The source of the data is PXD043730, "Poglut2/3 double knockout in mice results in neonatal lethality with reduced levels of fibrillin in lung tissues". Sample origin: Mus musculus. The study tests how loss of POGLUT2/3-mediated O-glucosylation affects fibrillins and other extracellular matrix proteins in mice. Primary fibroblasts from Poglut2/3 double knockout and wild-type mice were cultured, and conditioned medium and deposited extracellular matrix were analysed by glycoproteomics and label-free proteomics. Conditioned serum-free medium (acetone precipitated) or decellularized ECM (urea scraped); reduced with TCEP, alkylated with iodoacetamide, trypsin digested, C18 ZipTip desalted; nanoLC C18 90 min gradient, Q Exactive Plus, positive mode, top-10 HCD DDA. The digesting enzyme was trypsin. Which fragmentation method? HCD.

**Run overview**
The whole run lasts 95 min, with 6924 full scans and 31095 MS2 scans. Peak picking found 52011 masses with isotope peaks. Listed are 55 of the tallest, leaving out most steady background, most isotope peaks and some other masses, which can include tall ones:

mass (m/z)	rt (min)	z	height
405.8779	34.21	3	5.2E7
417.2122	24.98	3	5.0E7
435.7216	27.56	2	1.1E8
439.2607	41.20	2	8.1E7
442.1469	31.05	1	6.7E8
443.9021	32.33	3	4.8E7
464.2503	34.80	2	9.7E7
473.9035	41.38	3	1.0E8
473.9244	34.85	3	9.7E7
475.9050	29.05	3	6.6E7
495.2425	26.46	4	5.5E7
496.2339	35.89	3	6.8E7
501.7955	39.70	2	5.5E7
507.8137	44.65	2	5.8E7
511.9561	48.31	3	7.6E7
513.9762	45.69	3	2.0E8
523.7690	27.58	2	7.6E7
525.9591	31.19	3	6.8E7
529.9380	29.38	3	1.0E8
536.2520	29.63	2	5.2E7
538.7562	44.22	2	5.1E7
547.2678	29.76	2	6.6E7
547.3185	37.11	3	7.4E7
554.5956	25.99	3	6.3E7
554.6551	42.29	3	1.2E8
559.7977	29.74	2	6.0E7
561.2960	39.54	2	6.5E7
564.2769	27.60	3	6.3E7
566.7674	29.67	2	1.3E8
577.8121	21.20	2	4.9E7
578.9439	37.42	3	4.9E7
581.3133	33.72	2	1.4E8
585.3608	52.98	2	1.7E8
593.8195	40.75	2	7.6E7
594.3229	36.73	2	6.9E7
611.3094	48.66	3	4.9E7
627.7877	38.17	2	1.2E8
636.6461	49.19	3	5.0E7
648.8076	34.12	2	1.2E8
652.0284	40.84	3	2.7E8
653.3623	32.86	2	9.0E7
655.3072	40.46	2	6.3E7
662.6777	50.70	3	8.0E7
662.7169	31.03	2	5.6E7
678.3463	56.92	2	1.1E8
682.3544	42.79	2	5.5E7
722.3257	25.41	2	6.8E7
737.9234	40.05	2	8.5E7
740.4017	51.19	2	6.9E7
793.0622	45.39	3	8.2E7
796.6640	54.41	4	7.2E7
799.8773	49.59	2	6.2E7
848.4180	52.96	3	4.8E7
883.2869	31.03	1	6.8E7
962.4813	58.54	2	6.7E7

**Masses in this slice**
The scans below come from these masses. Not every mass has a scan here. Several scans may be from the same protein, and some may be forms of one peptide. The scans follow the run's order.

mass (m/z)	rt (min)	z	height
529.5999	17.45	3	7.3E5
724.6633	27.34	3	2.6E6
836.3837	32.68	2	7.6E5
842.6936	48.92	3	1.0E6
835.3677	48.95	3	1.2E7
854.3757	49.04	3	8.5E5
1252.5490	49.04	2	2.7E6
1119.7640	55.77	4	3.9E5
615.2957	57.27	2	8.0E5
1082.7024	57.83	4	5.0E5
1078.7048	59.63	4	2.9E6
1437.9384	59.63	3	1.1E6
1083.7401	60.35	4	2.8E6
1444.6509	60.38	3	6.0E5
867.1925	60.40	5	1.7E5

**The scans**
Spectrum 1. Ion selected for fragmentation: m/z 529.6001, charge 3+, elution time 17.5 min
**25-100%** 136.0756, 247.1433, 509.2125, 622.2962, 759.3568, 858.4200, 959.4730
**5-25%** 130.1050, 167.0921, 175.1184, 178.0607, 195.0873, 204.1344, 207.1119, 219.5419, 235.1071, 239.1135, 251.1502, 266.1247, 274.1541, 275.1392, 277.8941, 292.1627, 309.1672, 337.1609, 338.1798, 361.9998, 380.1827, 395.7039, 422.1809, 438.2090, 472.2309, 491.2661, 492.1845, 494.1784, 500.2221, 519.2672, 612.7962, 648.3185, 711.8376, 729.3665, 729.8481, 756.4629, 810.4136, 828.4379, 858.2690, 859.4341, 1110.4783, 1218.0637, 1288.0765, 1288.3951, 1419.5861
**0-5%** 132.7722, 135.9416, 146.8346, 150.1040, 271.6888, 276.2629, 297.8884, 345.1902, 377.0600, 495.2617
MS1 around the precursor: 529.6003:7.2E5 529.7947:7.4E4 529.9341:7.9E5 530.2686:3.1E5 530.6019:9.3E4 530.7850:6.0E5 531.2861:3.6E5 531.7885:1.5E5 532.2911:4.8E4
Assigned peaks:
  175.12 y1
  422.18 y3
  509.21 y4
  622.30 y5
  759.36 y6
  380.18 y6^2
  858.42 y7
  959.47 y8
  612.80 y11^2
  648.32 y12^2
  729.85 y13^2
  292.16 b2
  491.27 b5
  729.37 b7
  828.44 b8
  492.18 y4-NH3
  274.15 b2-H2O
  275.14 b2-NH3
  345.19 b3-H2O
  810.41 b8-H2O
  167.09 internal GH-CO
  195.09 internal GH
  207.11 internal YA-CO
  235.11 internal YA
  239.11 internal HT
  251.15 internal HL
  266.12 internal AGH
  337.16 internal AAGH
  338.18 internal HTV
  136.08 imm Y
Match: KYAAGHTVHLSSC(+57.02)R
Estimated confidence: 99%
From: Fibulin-2 (Fbln2, P37889)

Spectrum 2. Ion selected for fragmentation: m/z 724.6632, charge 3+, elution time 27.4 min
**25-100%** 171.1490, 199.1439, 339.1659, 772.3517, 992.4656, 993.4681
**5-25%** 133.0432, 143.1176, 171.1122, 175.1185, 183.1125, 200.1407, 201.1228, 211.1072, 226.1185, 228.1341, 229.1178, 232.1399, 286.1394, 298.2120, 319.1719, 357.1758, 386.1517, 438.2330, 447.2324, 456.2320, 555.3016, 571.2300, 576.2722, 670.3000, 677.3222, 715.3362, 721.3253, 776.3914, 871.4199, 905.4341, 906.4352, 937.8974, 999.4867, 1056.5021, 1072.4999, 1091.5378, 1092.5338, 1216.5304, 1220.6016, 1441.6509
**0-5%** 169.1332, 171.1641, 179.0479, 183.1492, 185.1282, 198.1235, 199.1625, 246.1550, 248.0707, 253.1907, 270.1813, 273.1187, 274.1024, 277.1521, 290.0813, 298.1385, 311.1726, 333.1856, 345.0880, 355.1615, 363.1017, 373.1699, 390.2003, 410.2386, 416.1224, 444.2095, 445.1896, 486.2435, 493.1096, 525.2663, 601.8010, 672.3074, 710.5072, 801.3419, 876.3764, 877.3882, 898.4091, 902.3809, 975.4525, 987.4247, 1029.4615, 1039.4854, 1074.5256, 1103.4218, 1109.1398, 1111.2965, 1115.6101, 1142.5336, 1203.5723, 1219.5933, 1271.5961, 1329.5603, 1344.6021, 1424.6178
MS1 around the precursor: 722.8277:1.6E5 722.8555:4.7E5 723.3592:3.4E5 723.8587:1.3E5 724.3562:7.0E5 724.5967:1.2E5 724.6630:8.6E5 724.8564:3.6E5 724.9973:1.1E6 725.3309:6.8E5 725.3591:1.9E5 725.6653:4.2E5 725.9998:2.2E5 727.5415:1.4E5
Assigned peaks:
  175.12 y1
  232.14 y2
  319.17 y3
  456.23 y4
  555.30 y5
  715.34 y6
  772.35 y7
  871.42 y8
  999.49 y9
  1056.50 y10
  1216.53 y11
  1344.60 y12
  1441.65 y13
  721.33 y13^2
  801.34 y14^2
  902.38 y16^2
  937.90 y17^2
  987.42 y18^2
  199.14 b2
  298.21 b3
  1039.49 y10-NH3
  1424.62 y13-NH3
  171.15 a2
  143.12 internal VA-CO
  171.11 internal VA
  198.12 internal PQ-CO
  200.14 internal QV-CO
  226.12 internal PQ
  228.13 internal QV
  248.07 internal SC(+57.02)
  270.18 internal VVA
  274.10 internal ADS
  286.14 internal VAD
  373.17 internal VADS
  386.15 internal C(+57.02)PQ
  445.19 internal C(+57.02)GQV
  571.23 internal PQC(+57.02)GQ
  670.30 internal PQC(+57.02)GQV
  133.04 imm C(cam)
Match: VVVADSC(+57.02)PQC(+57.02)GQVGC(+57.02)VHSGR
Estimated confidence: 99%
From: Fibulin-2 (Fbln2, P37889)

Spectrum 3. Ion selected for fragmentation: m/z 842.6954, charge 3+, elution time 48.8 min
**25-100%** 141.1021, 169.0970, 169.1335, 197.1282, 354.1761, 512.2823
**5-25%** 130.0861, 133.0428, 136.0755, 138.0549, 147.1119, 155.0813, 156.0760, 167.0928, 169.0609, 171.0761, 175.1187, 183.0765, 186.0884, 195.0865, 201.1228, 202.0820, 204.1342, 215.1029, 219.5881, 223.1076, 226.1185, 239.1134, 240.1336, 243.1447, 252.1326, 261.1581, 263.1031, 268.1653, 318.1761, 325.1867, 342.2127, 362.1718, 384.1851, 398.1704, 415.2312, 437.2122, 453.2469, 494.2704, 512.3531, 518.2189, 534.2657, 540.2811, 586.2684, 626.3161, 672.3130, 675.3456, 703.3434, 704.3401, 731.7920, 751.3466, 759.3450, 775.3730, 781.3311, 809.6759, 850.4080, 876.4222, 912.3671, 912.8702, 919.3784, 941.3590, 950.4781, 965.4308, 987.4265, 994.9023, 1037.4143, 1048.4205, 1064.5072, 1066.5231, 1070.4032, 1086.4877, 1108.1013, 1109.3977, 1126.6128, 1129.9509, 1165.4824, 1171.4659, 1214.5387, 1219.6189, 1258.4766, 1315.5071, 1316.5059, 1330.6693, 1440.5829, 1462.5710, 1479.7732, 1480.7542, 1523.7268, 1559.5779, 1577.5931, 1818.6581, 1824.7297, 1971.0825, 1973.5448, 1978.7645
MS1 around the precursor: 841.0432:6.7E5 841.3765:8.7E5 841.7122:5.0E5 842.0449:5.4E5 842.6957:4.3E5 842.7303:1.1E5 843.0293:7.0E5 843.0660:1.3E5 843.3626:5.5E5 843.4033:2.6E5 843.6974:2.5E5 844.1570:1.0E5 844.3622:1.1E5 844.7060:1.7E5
Assigned peaks:
  147.11 y1
  204.13 y2
  261.16 y3
  318.18 y4
  415.23 y5
  512.28 y6
  672.31 y7
  759.35 y8
  919.38 y9
  1070.40 y10
  1171.47 y11
  1258.48 y12
  1315.51 y13
  1462.57 y14
  731.79 y14^2
  1577.59 y15
  912.37 y17^2
  1037.41 y19^2
  1129.95 y21^2
  1165.48 y22^2
  809.68 y23^3
  197.13 b2
  268.17 b3
  325.19 b4
  453.25 b5
  540.28 b6
  703.34 b7
  850.41 b8
  1064.51 b10
  130.09 y1-NH3
  243.14 y3-H2O
  1559.58 y15-H2O
  169.13 a2
  675.35 a7
  141.10 internal PA-CO
  155.08 internal PG
  169.10 internal PA
  186.09 internal GQ
  215.10 internal VD
  226.12 internal PAG
  252.13 internal PPG
  263.10 internal DF
  354.18 internal PAGQ
  362.17 internal FVD
  398.17 internal SYF
  133.04 imm C(cam)
  136.08 imm Y
  912.87 y17^2+i
  1316.51 y13+i
Match: VPAGQSYFVDFGSTEC(+57.02)SC(+57.02)PPGGGK and a sodium ion in place of a proton (+21.982 Da), position not fixed by the fragments
Estimated confidence: 90%
From: Fibulin-2 (Fbln2, P37889)

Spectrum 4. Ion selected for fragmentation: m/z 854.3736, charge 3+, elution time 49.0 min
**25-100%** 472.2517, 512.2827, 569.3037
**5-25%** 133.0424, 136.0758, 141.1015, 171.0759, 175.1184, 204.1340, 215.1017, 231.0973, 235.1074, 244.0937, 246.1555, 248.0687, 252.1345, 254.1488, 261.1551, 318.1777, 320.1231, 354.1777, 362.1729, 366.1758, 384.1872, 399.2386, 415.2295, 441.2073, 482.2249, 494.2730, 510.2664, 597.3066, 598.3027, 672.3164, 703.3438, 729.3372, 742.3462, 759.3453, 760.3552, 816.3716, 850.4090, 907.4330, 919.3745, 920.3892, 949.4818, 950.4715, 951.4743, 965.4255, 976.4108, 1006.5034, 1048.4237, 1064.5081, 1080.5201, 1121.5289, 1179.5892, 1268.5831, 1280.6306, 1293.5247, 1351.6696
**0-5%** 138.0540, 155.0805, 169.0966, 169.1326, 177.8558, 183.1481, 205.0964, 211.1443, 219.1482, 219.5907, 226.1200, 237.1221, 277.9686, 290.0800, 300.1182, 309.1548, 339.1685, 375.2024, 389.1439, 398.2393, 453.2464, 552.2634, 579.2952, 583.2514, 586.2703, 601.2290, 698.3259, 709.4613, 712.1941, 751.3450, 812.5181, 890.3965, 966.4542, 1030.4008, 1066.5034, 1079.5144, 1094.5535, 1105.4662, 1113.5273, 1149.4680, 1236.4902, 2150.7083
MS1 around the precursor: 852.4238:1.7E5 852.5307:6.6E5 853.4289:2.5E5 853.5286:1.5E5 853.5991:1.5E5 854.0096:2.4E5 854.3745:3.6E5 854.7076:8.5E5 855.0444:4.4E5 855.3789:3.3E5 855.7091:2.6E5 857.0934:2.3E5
Against scan 3, the neutral mass is about 35.03 Da heavier. The peaks in common include scan 3's y2, y3, y4, y5, y6, y7, y8 and y9. Moved by the same mass: scan 3's y12 to 1293.52 (y13 here).
Assigned peaks:
  204.13 y2
  261.16 y3
  318.18 y4
  415.23 y5
  512.28 y6
  672.32 y7
  759.35 y8
  919.37 y9
  1048.42 y10
  1149.47 y11
  1236.49 y12
  1293.52 y13
  254.15 b2
  510.27 b5
  597.31 b6
  760.36 b7
  907.43 b8
  1006.50 b9
  1121.53 b10
  1268.58 b11
  1030.40 y10-H2O
  579.30 b6-H2O
  742.35 b7-H2O
  890.40 b8-NH3
  569.30 a6
  141.10 internal PA-CO
  155.08 internal PG
  169.10 internal PA
  205.10 internal FG
  215.10 internal VD
  226.12 internal PAG
  231.10 internal TE
  248.07 internal C(+57.02)S
  252.13 internal PPG
  290.08 internal EC(+57.02)
  309.15 internal PPGG
  320.12 internal DFG
  354.18 internal PAGQ
  362.17 internal FVD
  366.18 internal PPGGG
  441.21 internal PAGQS
  133.04 imm C(cam)
  136.08 imm Y
Match: (+57.02)-VPAGQSYFVDFGSTEC(+57.02)SC(+57.02)PPGGGK
Estimated confidence: 70%
From: Fibulin-2 (Fbln2, P37889), if the peptide is right

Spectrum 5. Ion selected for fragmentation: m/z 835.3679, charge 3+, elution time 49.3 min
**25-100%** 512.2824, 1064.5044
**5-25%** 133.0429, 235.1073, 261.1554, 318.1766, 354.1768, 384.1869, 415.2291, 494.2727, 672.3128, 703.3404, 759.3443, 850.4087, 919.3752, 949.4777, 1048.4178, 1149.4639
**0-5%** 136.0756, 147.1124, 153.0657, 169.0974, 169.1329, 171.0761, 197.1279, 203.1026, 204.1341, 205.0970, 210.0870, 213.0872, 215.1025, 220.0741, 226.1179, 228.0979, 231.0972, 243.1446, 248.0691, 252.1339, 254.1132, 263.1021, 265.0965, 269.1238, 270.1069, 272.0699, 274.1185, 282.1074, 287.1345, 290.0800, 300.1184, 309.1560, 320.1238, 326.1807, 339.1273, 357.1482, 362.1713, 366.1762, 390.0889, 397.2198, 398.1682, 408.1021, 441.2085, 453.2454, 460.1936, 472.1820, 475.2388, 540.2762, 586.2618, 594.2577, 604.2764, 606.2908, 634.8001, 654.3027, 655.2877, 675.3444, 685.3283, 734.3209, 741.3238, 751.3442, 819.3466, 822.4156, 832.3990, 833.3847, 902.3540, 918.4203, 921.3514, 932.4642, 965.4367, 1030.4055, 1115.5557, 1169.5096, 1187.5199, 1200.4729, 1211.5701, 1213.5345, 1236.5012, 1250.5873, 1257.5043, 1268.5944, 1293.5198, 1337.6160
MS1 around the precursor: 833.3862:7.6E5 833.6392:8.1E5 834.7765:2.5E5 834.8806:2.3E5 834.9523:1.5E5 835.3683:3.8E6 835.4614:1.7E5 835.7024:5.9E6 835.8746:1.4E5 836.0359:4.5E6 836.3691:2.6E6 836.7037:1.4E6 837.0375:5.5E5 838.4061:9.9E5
Relative to scan 3, this peptide measures about 21.98 Da lighter. The peaks in common include that scan's y2, y3, y4, y5, y6, y7, y8 and y9. Moved by the same mass: that scan's y10 to 1048.42, y11 to 1149.46, y12 to 1236.50, y13 to 1293.52.
Assigned peaks:
  147.11 y1
  204.13 y2
  261.16 y3
  318.18 y4
  415.23 y5
  512.28 y6
  672.31 y7
  759.34 y8
  919.38 y9
  460.19 y9^2
  1048.42 y10
  1149.46 y11
  1236.50 y12
  1293.52 y13
  197.13 b2
  453.25 b5
  540.28 b6
  703.34 b7
  850.41 b8
  949.48 b9
  1064.50 b10
  1211.57 b11
  1268.59 b12
  243.14 y3-H2O
  655.29 y7-NH3
  902.35 y9-NH3
  1030.41 y10-H2O
  685.33 b7-H2O
  832.40 b8-H2O
  833.38 b8-NH3
  1250.59 b12-H2O
  1337.62 b13-H2O
  169.13 a2
  675.34 a7
  822.42 a8
  169.10 internal PA
  203.10 internal TE-CO
  205.10 internal FG
  213.09 internal TE-H2O
  215.10 internal VD
  220.07 internal C(+57.02)S-CO
  226.12 internal PAG
  231.10 internal TE
  235.11 internal DF-CO
  248.07 internal C(+57.02)S
  252.13 internal PPG
  263.10 internal DF
  269.12 internal PGGG
  272.07 internal EC(+57.02)-H2O
  290.08 internal EC(+57.02)
  309.16 internal PPGG
  320.12 internal DFG
  354.18 internal PAGQ
  362.17 internal FVD
  366.18 internal PPGGG
  390.09 internal C(+57.02)SC(+57.02)-H2O
  398.17 internal SYF
  408.10 internal C(+57.02)SC(+57.02)
  441.21 internal PAGQS
  604.28 internal PAGQSY
  133.04 imm C(cam)
  136.08 imm Y
Match: VPAGQSYFVDFGSTEC(+57.02)SC(+57.02)PPGGGK
Estimated confidence: 99%
From: Fibulin-2 (Fbln2, P37889)

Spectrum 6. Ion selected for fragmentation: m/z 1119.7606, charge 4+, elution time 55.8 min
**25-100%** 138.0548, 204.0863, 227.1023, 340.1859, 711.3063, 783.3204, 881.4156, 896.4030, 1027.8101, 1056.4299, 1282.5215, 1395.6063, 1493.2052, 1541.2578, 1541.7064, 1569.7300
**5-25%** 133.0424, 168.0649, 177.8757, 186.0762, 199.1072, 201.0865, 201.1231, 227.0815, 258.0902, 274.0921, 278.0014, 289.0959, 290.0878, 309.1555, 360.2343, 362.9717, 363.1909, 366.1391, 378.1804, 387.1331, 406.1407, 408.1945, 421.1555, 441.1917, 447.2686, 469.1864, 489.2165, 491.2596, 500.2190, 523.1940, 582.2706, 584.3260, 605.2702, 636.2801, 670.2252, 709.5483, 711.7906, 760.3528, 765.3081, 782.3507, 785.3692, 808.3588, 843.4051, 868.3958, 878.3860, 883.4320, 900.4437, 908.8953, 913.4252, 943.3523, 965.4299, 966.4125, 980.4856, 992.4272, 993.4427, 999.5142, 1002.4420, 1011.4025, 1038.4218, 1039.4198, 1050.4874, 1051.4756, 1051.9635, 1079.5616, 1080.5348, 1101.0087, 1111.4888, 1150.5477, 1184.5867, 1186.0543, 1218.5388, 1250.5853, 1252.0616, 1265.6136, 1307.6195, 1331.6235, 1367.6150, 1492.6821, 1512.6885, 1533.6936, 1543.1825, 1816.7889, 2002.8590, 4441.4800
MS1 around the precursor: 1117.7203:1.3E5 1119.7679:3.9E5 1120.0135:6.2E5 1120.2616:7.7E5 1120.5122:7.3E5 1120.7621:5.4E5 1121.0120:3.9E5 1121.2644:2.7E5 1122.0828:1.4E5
Assigned peaks:
  360.23 y3
  447.27 y4
  584.33 y5
  900.44 y8
  999.51 y9
  1184.59 y11
  1569.73 y14
  785.37 y14^2
  1816.79 y16
  908.90 y16^2
  966.41 y17^2
  2002.86 y18
  1051.48 y19^2
  1101.01 y20^2
  1150.55 y21^2
  1186.05 y22^2
  1250.59 y23^2
  1027.81 y28^3
  201.12 b2
  489.22 b4
  636.28 b5
  783.32 b6
  896.40 b7
  1056.43 b8
  1282.52 b10
  1395.61 b11
  1492.68 b12
  883.43 y8-NH3
  491.26 y9-H2O^2
  765.31 b6-H2O
  878.39 b7-H2O
  992.43 b8-CH4SO
  1038.42 b8-H2O
  1039.42 b8-NH3
  1367.62 a11
  309.16 internal PPN
  340.19 internal PEL
  387.13 internal C(+57.02)PE
  408.19 internal FM(+15.99)L
  421.16 internal M(+15.99)LC(+57.02)
  469.19 internal PPNC(+57.02)
  500.22 internal LC(+57.02)PE
  523.19 internal SC(+57.02)QF
  582.27 internal PPNC(+57.02)I
  133.04 imm C(cam)
Match: ISC(+57.02)QFM(+15.99)LC(+57.02)PELPPNC(+57.02)IEAVVVADSC(+57.02)PQC(+57.02)GQVGC(+57.02)VHSGRK
Estimated confidence: 99%
From: Fibulin-2 (Fbln2, P37889)

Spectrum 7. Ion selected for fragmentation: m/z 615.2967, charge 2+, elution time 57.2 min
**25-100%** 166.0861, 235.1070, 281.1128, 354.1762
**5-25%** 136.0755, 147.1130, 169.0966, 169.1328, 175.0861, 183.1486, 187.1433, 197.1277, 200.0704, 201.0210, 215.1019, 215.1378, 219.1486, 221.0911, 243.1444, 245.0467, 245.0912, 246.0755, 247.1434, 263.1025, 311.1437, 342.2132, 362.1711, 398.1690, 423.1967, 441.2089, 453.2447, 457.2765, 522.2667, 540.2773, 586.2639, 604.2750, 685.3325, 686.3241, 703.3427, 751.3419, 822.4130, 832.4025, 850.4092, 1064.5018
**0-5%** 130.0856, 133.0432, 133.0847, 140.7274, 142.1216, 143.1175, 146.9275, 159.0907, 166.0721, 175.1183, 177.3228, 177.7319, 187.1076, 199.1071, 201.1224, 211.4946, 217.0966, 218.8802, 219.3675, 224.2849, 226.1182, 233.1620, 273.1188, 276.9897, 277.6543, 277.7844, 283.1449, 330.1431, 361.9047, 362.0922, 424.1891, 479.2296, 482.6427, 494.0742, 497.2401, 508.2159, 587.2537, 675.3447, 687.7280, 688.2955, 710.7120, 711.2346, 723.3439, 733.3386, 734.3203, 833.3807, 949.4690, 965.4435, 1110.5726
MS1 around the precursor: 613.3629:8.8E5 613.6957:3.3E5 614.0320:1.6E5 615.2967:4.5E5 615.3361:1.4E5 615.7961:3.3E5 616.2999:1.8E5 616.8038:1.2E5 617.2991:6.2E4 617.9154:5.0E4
Against scan 5, the neutral mass is about 1274.50 Da lighter. Shared peaks include that scan's b2, b5, b6, b7, b8, b9 and b10.
Assigned peaks:
  166.09 y1
  281.11 y2
  197.13 b2
  453.24 b5
  540.28 b6
  703.34 b7
  850.41 b8
  949.47 b9
  1064.50 b10
  263.10 y2-H2O
  362.17 y3-H2O
  522.27 b6-H2O
  685.33 b7-H2O
  832.40 b8-H2O
  833.38 b8-NH3
  169.13 a2
  675.34 a7
  822.41 a8
  169.10 internal PA
  187.11 internal VD-CO
  215.10 internal VD
  219.15 internal FV-CO
  226.12 internal PAG
  247.14 internal FV
  273.12 internal GQS
  354.18 internal PAGQ
  398.17 internal SYF
  441.21 internal PAGQS
  497.24 internal SYFV
  604.28 internal PAGQSY
  136.08 imm Y
Match: VPAGQSYFVDF
Estimated confidence: 99%
From: Fibulin-2 (Fbln2, P37889)

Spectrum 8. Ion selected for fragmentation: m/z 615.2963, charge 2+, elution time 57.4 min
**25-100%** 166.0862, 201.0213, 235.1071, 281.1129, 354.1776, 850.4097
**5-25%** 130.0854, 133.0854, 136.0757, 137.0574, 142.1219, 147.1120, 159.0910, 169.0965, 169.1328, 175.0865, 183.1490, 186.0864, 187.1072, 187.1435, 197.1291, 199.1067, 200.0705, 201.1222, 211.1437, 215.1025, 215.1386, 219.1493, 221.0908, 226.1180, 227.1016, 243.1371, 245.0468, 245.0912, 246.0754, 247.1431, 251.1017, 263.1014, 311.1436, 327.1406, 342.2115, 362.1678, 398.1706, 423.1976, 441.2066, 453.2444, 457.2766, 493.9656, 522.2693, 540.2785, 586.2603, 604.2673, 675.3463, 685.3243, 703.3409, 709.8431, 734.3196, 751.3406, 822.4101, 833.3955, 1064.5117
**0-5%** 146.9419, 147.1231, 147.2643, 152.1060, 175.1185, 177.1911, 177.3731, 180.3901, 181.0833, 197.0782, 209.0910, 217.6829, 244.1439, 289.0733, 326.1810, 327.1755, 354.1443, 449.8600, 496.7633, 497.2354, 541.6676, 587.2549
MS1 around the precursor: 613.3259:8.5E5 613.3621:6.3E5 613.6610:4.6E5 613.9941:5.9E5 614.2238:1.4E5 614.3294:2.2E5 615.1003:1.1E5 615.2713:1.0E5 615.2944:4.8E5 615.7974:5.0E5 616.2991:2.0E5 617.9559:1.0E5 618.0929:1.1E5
Same precursor as scan 7 and at about the same time. Shared peaks include that scan's b2, b5, b6, b7, b8, b10, y1 and y2.
Assigned peaks:
  166.09 y1
  281.11 y2
  197.13 b2
  453.24 b5
  540.28 b6
  703.34 b7
  850.41 b8
  1064.51 b10
  263.10 y2-H2O
  362.17 y3-H2O
  522.27 b6-H2O
  685.32 b7-H2O
  169.13 a2
  675.35 a7
  822.41 a8
  226.12 internal PAG
  354.18 internal PAGQ
  398.17 internal SYF
  441.21 internal PAGQS
  136.08 imm Y
Match: VPAGQSYFVDF
Estimated confidence: 99%
From: Fibulin-2 (Fbln2, P37889)

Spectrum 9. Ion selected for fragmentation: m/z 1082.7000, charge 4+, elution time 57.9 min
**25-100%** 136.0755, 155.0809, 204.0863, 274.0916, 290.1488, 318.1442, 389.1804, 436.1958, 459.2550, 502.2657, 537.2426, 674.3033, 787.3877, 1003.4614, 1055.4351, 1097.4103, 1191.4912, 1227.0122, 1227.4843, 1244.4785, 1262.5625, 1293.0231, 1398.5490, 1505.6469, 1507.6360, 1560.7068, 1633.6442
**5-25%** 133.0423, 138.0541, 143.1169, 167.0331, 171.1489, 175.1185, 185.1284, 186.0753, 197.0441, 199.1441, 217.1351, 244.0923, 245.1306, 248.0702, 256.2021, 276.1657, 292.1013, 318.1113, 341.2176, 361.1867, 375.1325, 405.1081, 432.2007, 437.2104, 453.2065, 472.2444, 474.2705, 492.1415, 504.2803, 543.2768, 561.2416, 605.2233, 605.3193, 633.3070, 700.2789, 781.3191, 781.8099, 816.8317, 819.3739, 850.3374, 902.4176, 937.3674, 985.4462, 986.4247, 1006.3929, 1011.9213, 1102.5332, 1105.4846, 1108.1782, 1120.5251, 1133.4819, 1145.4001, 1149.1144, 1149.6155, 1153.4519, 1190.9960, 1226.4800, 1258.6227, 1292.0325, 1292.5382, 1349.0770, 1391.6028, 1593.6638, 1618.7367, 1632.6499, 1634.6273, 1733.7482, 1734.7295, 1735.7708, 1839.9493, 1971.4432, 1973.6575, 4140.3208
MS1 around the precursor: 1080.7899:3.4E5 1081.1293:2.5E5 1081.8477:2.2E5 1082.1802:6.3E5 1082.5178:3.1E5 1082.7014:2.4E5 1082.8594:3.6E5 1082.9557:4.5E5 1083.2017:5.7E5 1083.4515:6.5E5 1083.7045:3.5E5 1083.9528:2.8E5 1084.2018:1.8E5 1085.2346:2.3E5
Assigned peaks:
  175.12 y1
  276.17 y2
  436.20 y3
  537.24 y4
  674.30 y5
  787.39 y6
  902.42 y7
  1003.46 y8
  1102.53 y9
  1262.56 y10
  1391.60 y11
  1505.65 y12
  1618.74 y13
  1733.75 y14
  1011.92 y16^2
  1055.44 y17^2
  1133.48 y19^2
  1191.00 y20^2
  1292.03 y22^2
  199.14 b2
  472.24 b5
  543.28 b6
  850.34 b8
  937.37 b9
  1097.41 b10
  1244.48 b11
  1398.55 b13
  1632.65 b15
  985.45 y8-H2O
  986.42 y8-NH3
  1226.48 b11-H2O
  171.15 a2
  155.08 internal PG
  185.13 internal AI
  217.14 internal FP-CO
  244.09 internal NE
  245.13 internal FP
  248.07 internal C(+57.02)S
  318.11 internal MAD
  318.14 internal PGY
  375.13 internal MADG
  389.18 internal PGYA
  405.11 internal C(+57.02)ED
  492.14 internal SC(+57.02)ED
  502.27 internal PGYAI
  633.31 internal PGYAIM
  133.04 imm C(cam)
  136.08 imm Y
  1191.49 y20^2+i
  1227.48 b11-H2O+i
  1292.54 y22^2+i
  1633.64 b15+i
Match: VVGDTAM(+15.99)C(+57.02)SC(+57.02)FPGYAIMADGVSC(+57.02)EDINEC(+57.02)VTDLHTC(+57.02)TR
Estimated confidence: 99%
From: a variant or close relative of Fibulin-2 (Fbln2, P37889)

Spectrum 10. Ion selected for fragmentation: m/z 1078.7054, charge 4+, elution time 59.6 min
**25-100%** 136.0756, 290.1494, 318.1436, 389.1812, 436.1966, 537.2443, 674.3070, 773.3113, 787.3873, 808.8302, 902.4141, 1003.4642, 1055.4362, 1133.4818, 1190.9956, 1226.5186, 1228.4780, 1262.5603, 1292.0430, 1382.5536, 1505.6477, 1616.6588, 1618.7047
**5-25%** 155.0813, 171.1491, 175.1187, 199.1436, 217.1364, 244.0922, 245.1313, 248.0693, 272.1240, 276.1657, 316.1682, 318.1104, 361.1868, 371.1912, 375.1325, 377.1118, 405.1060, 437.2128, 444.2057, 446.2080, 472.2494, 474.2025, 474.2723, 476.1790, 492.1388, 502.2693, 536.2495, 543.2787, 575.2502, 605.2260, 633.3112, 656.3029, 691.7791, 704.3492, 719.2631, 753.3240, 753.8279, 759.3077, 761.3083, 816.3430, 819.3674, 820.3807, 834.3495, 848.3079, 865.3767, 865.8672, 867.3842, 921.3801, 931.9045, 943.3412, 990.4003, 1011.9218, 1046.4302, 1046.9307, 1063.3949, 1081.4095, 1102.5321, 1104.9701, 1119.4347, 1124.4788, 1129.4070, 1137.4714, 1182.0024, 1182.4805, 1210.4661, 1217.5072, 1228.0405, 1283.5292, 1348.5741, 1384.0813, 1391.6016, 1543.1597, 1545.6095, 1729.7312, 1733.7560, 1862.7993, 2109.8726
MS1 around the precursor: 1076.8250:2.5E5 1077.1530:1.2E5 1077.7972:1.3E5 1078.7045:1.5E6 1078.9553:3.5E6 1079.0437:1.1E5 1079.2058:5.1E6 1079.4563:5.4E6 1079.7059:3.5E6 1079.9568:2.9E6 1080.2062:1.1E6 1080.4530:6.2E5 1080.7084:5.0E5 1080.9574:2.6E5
Relative to scan 9, this peptide measures about 15.98 Da lighter. Recurring here: scan 9's y11, y12, y14, y16^2, y17^2, y19^2, y20^2 and y22^2. Moved by the same mass: scan 9's b8 to 834.35, b9 to 921.38, b10 to 1081.41, b11 to 1228.48, b13 to 1382.55.
Assigned peaks:
  175.12 y1
  276.17 y2
  436.20 y3
  537.24 y4
  787.39 y6
  902.41 y7
  1003.46 y8
  1102.53 y9
  1262.56 y10
  1391.60 y11
  1505.65 y12
  753.32 y12^2
  1733.76 y14
  867.38 y14^2
  1862.80 y15
  931.90 y15^2
  1011.92 y16^2
  2109.87 y17
  1055.44 y17^2
  1104.97 y18^2
  1133.48 y19^2
  1191.00 y20^2
  1226.52 y21^2
  1292.04 y22^2
  1348.57 y23^2
  1384.08 y24^2
  199.14 b2
  371.19 b4
  543.28 b6
  834.35 b8
  921.38 b9
  1081.41 b10
  1228.48 b11
  1382.55 b13
  1545.61 b14
  1616.66 b15
  1729.73 b16
  1046.43 y17-H2O^2
  1046.93 y17-NH3^2
  1124.48 y19-H2O^2
  1182.00 y20-H2O^2
  1182.48 y20-NH3^2
  1217.51 y21-H2O^2
  1283.53 y22-NH3^2
  656.30 b7-H2O
  816.34 b8-H2O
  1063.39 b10-H2O
  1210.47 b11-H2O
  171.15 a2
  155.08 internal PG
  217.14 internal IM-CO
  244.09 internal NE
  245.13 internal IM
  248.07 internal C(+57.02)S
  272.12 internal VGD
  316.17 internal AIM
  318.11 internal MAD
  318.14 internal PGY
  375.13 internal MADG
  377.11 internal SC(+57.02)E
  389.18 internal PGYA
  405.11 internal C(+57.02)ED
  476.18 internal VSC(+57.02)E
  492.14 internal SC(+57.02)ED
  502.27 internal PGYAI
  136.08 imm Y
  753.83 y12^2+i
Match: VVGDTAMC(+57.02)SC(+57.02)FPGYAIMADGVSC(+57.02)EDINEC(+57.02)VTDLHTC(+57.02)TR
Estimated confidence: 99%
From: a variant or close relative of Fibulin-2 (Fbln2, P37889)

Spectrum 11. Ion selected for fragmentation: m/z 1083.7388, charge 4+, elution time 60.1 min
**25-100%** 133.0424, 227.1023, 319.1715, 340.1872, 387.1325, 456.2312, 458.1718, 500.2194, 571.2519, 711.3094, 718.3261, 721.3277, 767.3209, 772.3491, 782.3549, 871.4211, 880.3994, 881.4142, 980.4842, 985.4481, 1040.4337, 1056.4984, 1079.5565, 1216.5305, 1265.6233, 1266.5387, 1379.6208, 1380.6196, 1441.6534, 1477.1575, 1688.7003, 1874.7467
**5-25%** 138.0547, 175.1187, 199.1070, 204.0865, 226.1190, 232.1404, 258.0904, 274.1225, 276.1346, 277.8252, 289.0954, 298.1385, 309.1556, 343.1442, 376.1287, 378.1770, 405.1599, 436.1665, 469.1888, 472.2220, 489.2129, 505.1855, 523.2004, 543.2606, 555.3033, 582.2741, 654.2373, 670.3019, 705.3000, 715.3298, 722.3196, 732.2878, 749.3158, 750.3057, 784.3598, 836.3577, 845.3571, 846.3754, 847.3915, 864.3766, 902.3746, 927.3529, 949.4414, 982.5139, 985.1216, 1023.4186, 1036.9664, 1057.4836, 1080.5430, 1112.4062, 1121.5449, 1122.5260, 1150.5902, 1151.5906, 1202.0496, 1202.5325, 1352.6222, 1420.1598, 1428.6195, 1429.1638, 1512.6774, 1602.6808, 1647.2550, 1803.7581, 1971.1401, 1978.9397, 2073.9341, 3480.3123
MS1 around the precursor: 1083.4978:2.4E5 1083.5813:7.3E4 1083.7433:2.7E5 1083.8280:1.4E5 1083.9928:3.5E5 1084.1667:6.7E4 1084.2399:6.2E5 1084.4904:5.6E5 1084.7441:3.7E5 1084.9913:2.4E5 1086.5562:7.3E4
Compared with scan 2, the neutral mass is about 2159.96 Da heavier. The peaks in common include scan 2's y6, y7, y8, y10, y11, y13, y13^2 and y16^2.
Assigned peaks:
  175.12 y1
  232.14 y2
  319.17 y3
  456.23 y4
  555.30 y5
  715.33 y6
  772.35 y7
  871.42 y8
  1056.50 y10
  1216.53 y11
  1441.65 y13
  721.33 y13^2
  1688.70 y15
  1803.76 y16
  902.37 y16^2
  1874.75 y17
  1036.97 y19^2
  1428.62 y26^2
  1477.16 y27^2
  985.12 y27^3
  489.21 b4
  767.32 b6
  880.40 b7
  1040.43 b8
  1266.54 b10
  1379.62 b11
  836.36 y15-NH3^2
  343.14 b3-H2O
  749.32 b6-H2O
  750.31 b6-NH3
  1023.42 b8-NH3
  309.16 internal PPN
  340.19 internal PEL
  376.13 internal SC(+57.02)Q
  387.13 internal C(+57.02)PE
  405.16 internal MLC(+57.02)
  436.17 internal C(+57.02)QF
  469.19 internal PPNC(+57.02)
  500.22 internal LC(+57.02)PE
  523.20 internal SC(+57.02)QF
  582.27 internal PPNC(+57.02)I
  670.30 internal PQC(+57.02)GQV
  711.31 internal PPNC(+57.02)IE
  133.04 imm C(cam)
  985.45 y27^3+i
  1380.62 b11+i
Match: ISC(+57.02)QFMLC(+57.02)PELPPNC(+57.02)IEAVVVADSC(+57.02)PQC(+57.02)GQVGC(+57.02)VHSGR
Estimated confidence: 99%
From: Fibulin-2 (Fbln2, P37889)

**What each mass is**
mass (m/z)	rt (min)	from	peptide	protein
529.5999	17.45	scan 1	KYAAGHTVHLSSC(+57.02)R	Fbln2
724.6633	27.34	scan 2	VVVADSC(+57.02)PQC(+57.02)GQVGC(+57.02)VHSGR	Fbln2
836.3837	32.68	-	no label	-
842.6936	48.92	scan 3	VPAGQSYFVDFGSTEC(+57.02)SC(+57.02)PPGGGK, carrying a sodium ion in place of a proton (+21.982 Da) at an undetermined site	Fbln2
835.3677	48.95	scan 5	VPAGQSYFVDFGSTEC(+57.02)SC(+57.02)PPGGGK	Fbln2
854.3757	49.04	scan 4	(+57.02)-VPAGQSYFVDFGSTEC(+57.02)SC(+57.02)PPGGGK (uncertain)	Fbln2, if the peptide is right
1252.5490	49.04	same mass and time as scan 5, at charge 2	VPAGQSYFVDFGSTEC(+57.02)SC(+57.02)PPGGGK	Fbln2
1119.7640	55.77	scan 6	ISC(+57.02)QFM(+15.99)LC(+57.02)PELPPNC(+57.02)IEAVVVADSC(+57.02)PQC(+57.02)GQVGC(+57.02)VHSGRK	Fbln2
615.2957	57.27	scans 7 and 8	VPAGQSYFVDF	Fbln2
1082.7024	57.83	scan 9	VVGDTAM(+15.99)C(+57.02)SC(+57.02)FPGYAIMADGVSC(+57.02)EDINEC(+57.02)VTDLHTC(+57.02)TR	a variant or close relative of Fbln2
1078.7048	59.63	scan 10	VVGDTAMC(+57.02)SC(+57.02)FPGYAIMADGVSC(+57.02)EDINEC(+57.02)VTDLHTC(+57.02)TR	a variant or close relative of Fbln2
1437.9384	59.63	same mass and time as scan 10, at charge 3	VVGDTAMC(+57.02)SC(+57.02)FPGYAIMADGVSC(+57.02)EDINEC(+57.02)VTDLHTC(+57.02)TR	a variant or close relative of Fbln2
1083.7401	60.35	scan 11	ISC(+57.02)QFMLC(+57.02)PELPPNC(+57.02)IEAVVVADSC(+57.02)PQC(+57.02)GQVGC(+57.02)VHSGR	Fbln2
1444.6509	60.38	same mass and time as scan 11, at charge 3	ISC(+57.02)QFMLC(+57.02)PELPPNC(+57.02)IEAVVVADSC(+57.02)PQC(+57.02)GQVGC(+57.02)VHSGR	Fbln2
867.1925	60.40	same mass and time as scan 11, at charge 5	ISC(+57.02)QFMLC(+57.02)PELPPNC(+57.02)IEAVVVADSC(+57.02)PQC(+57.02)GQVGC(+57.02)VHSGR	Fbln2

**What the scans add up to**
- Scans 1, 2, 3, 5, 6, 7, 8, 9, 10 and 11: 7 peptides of Fibulin-2 (Fbln2, P37889) or of its close relatives. Scan 4 may belong here too.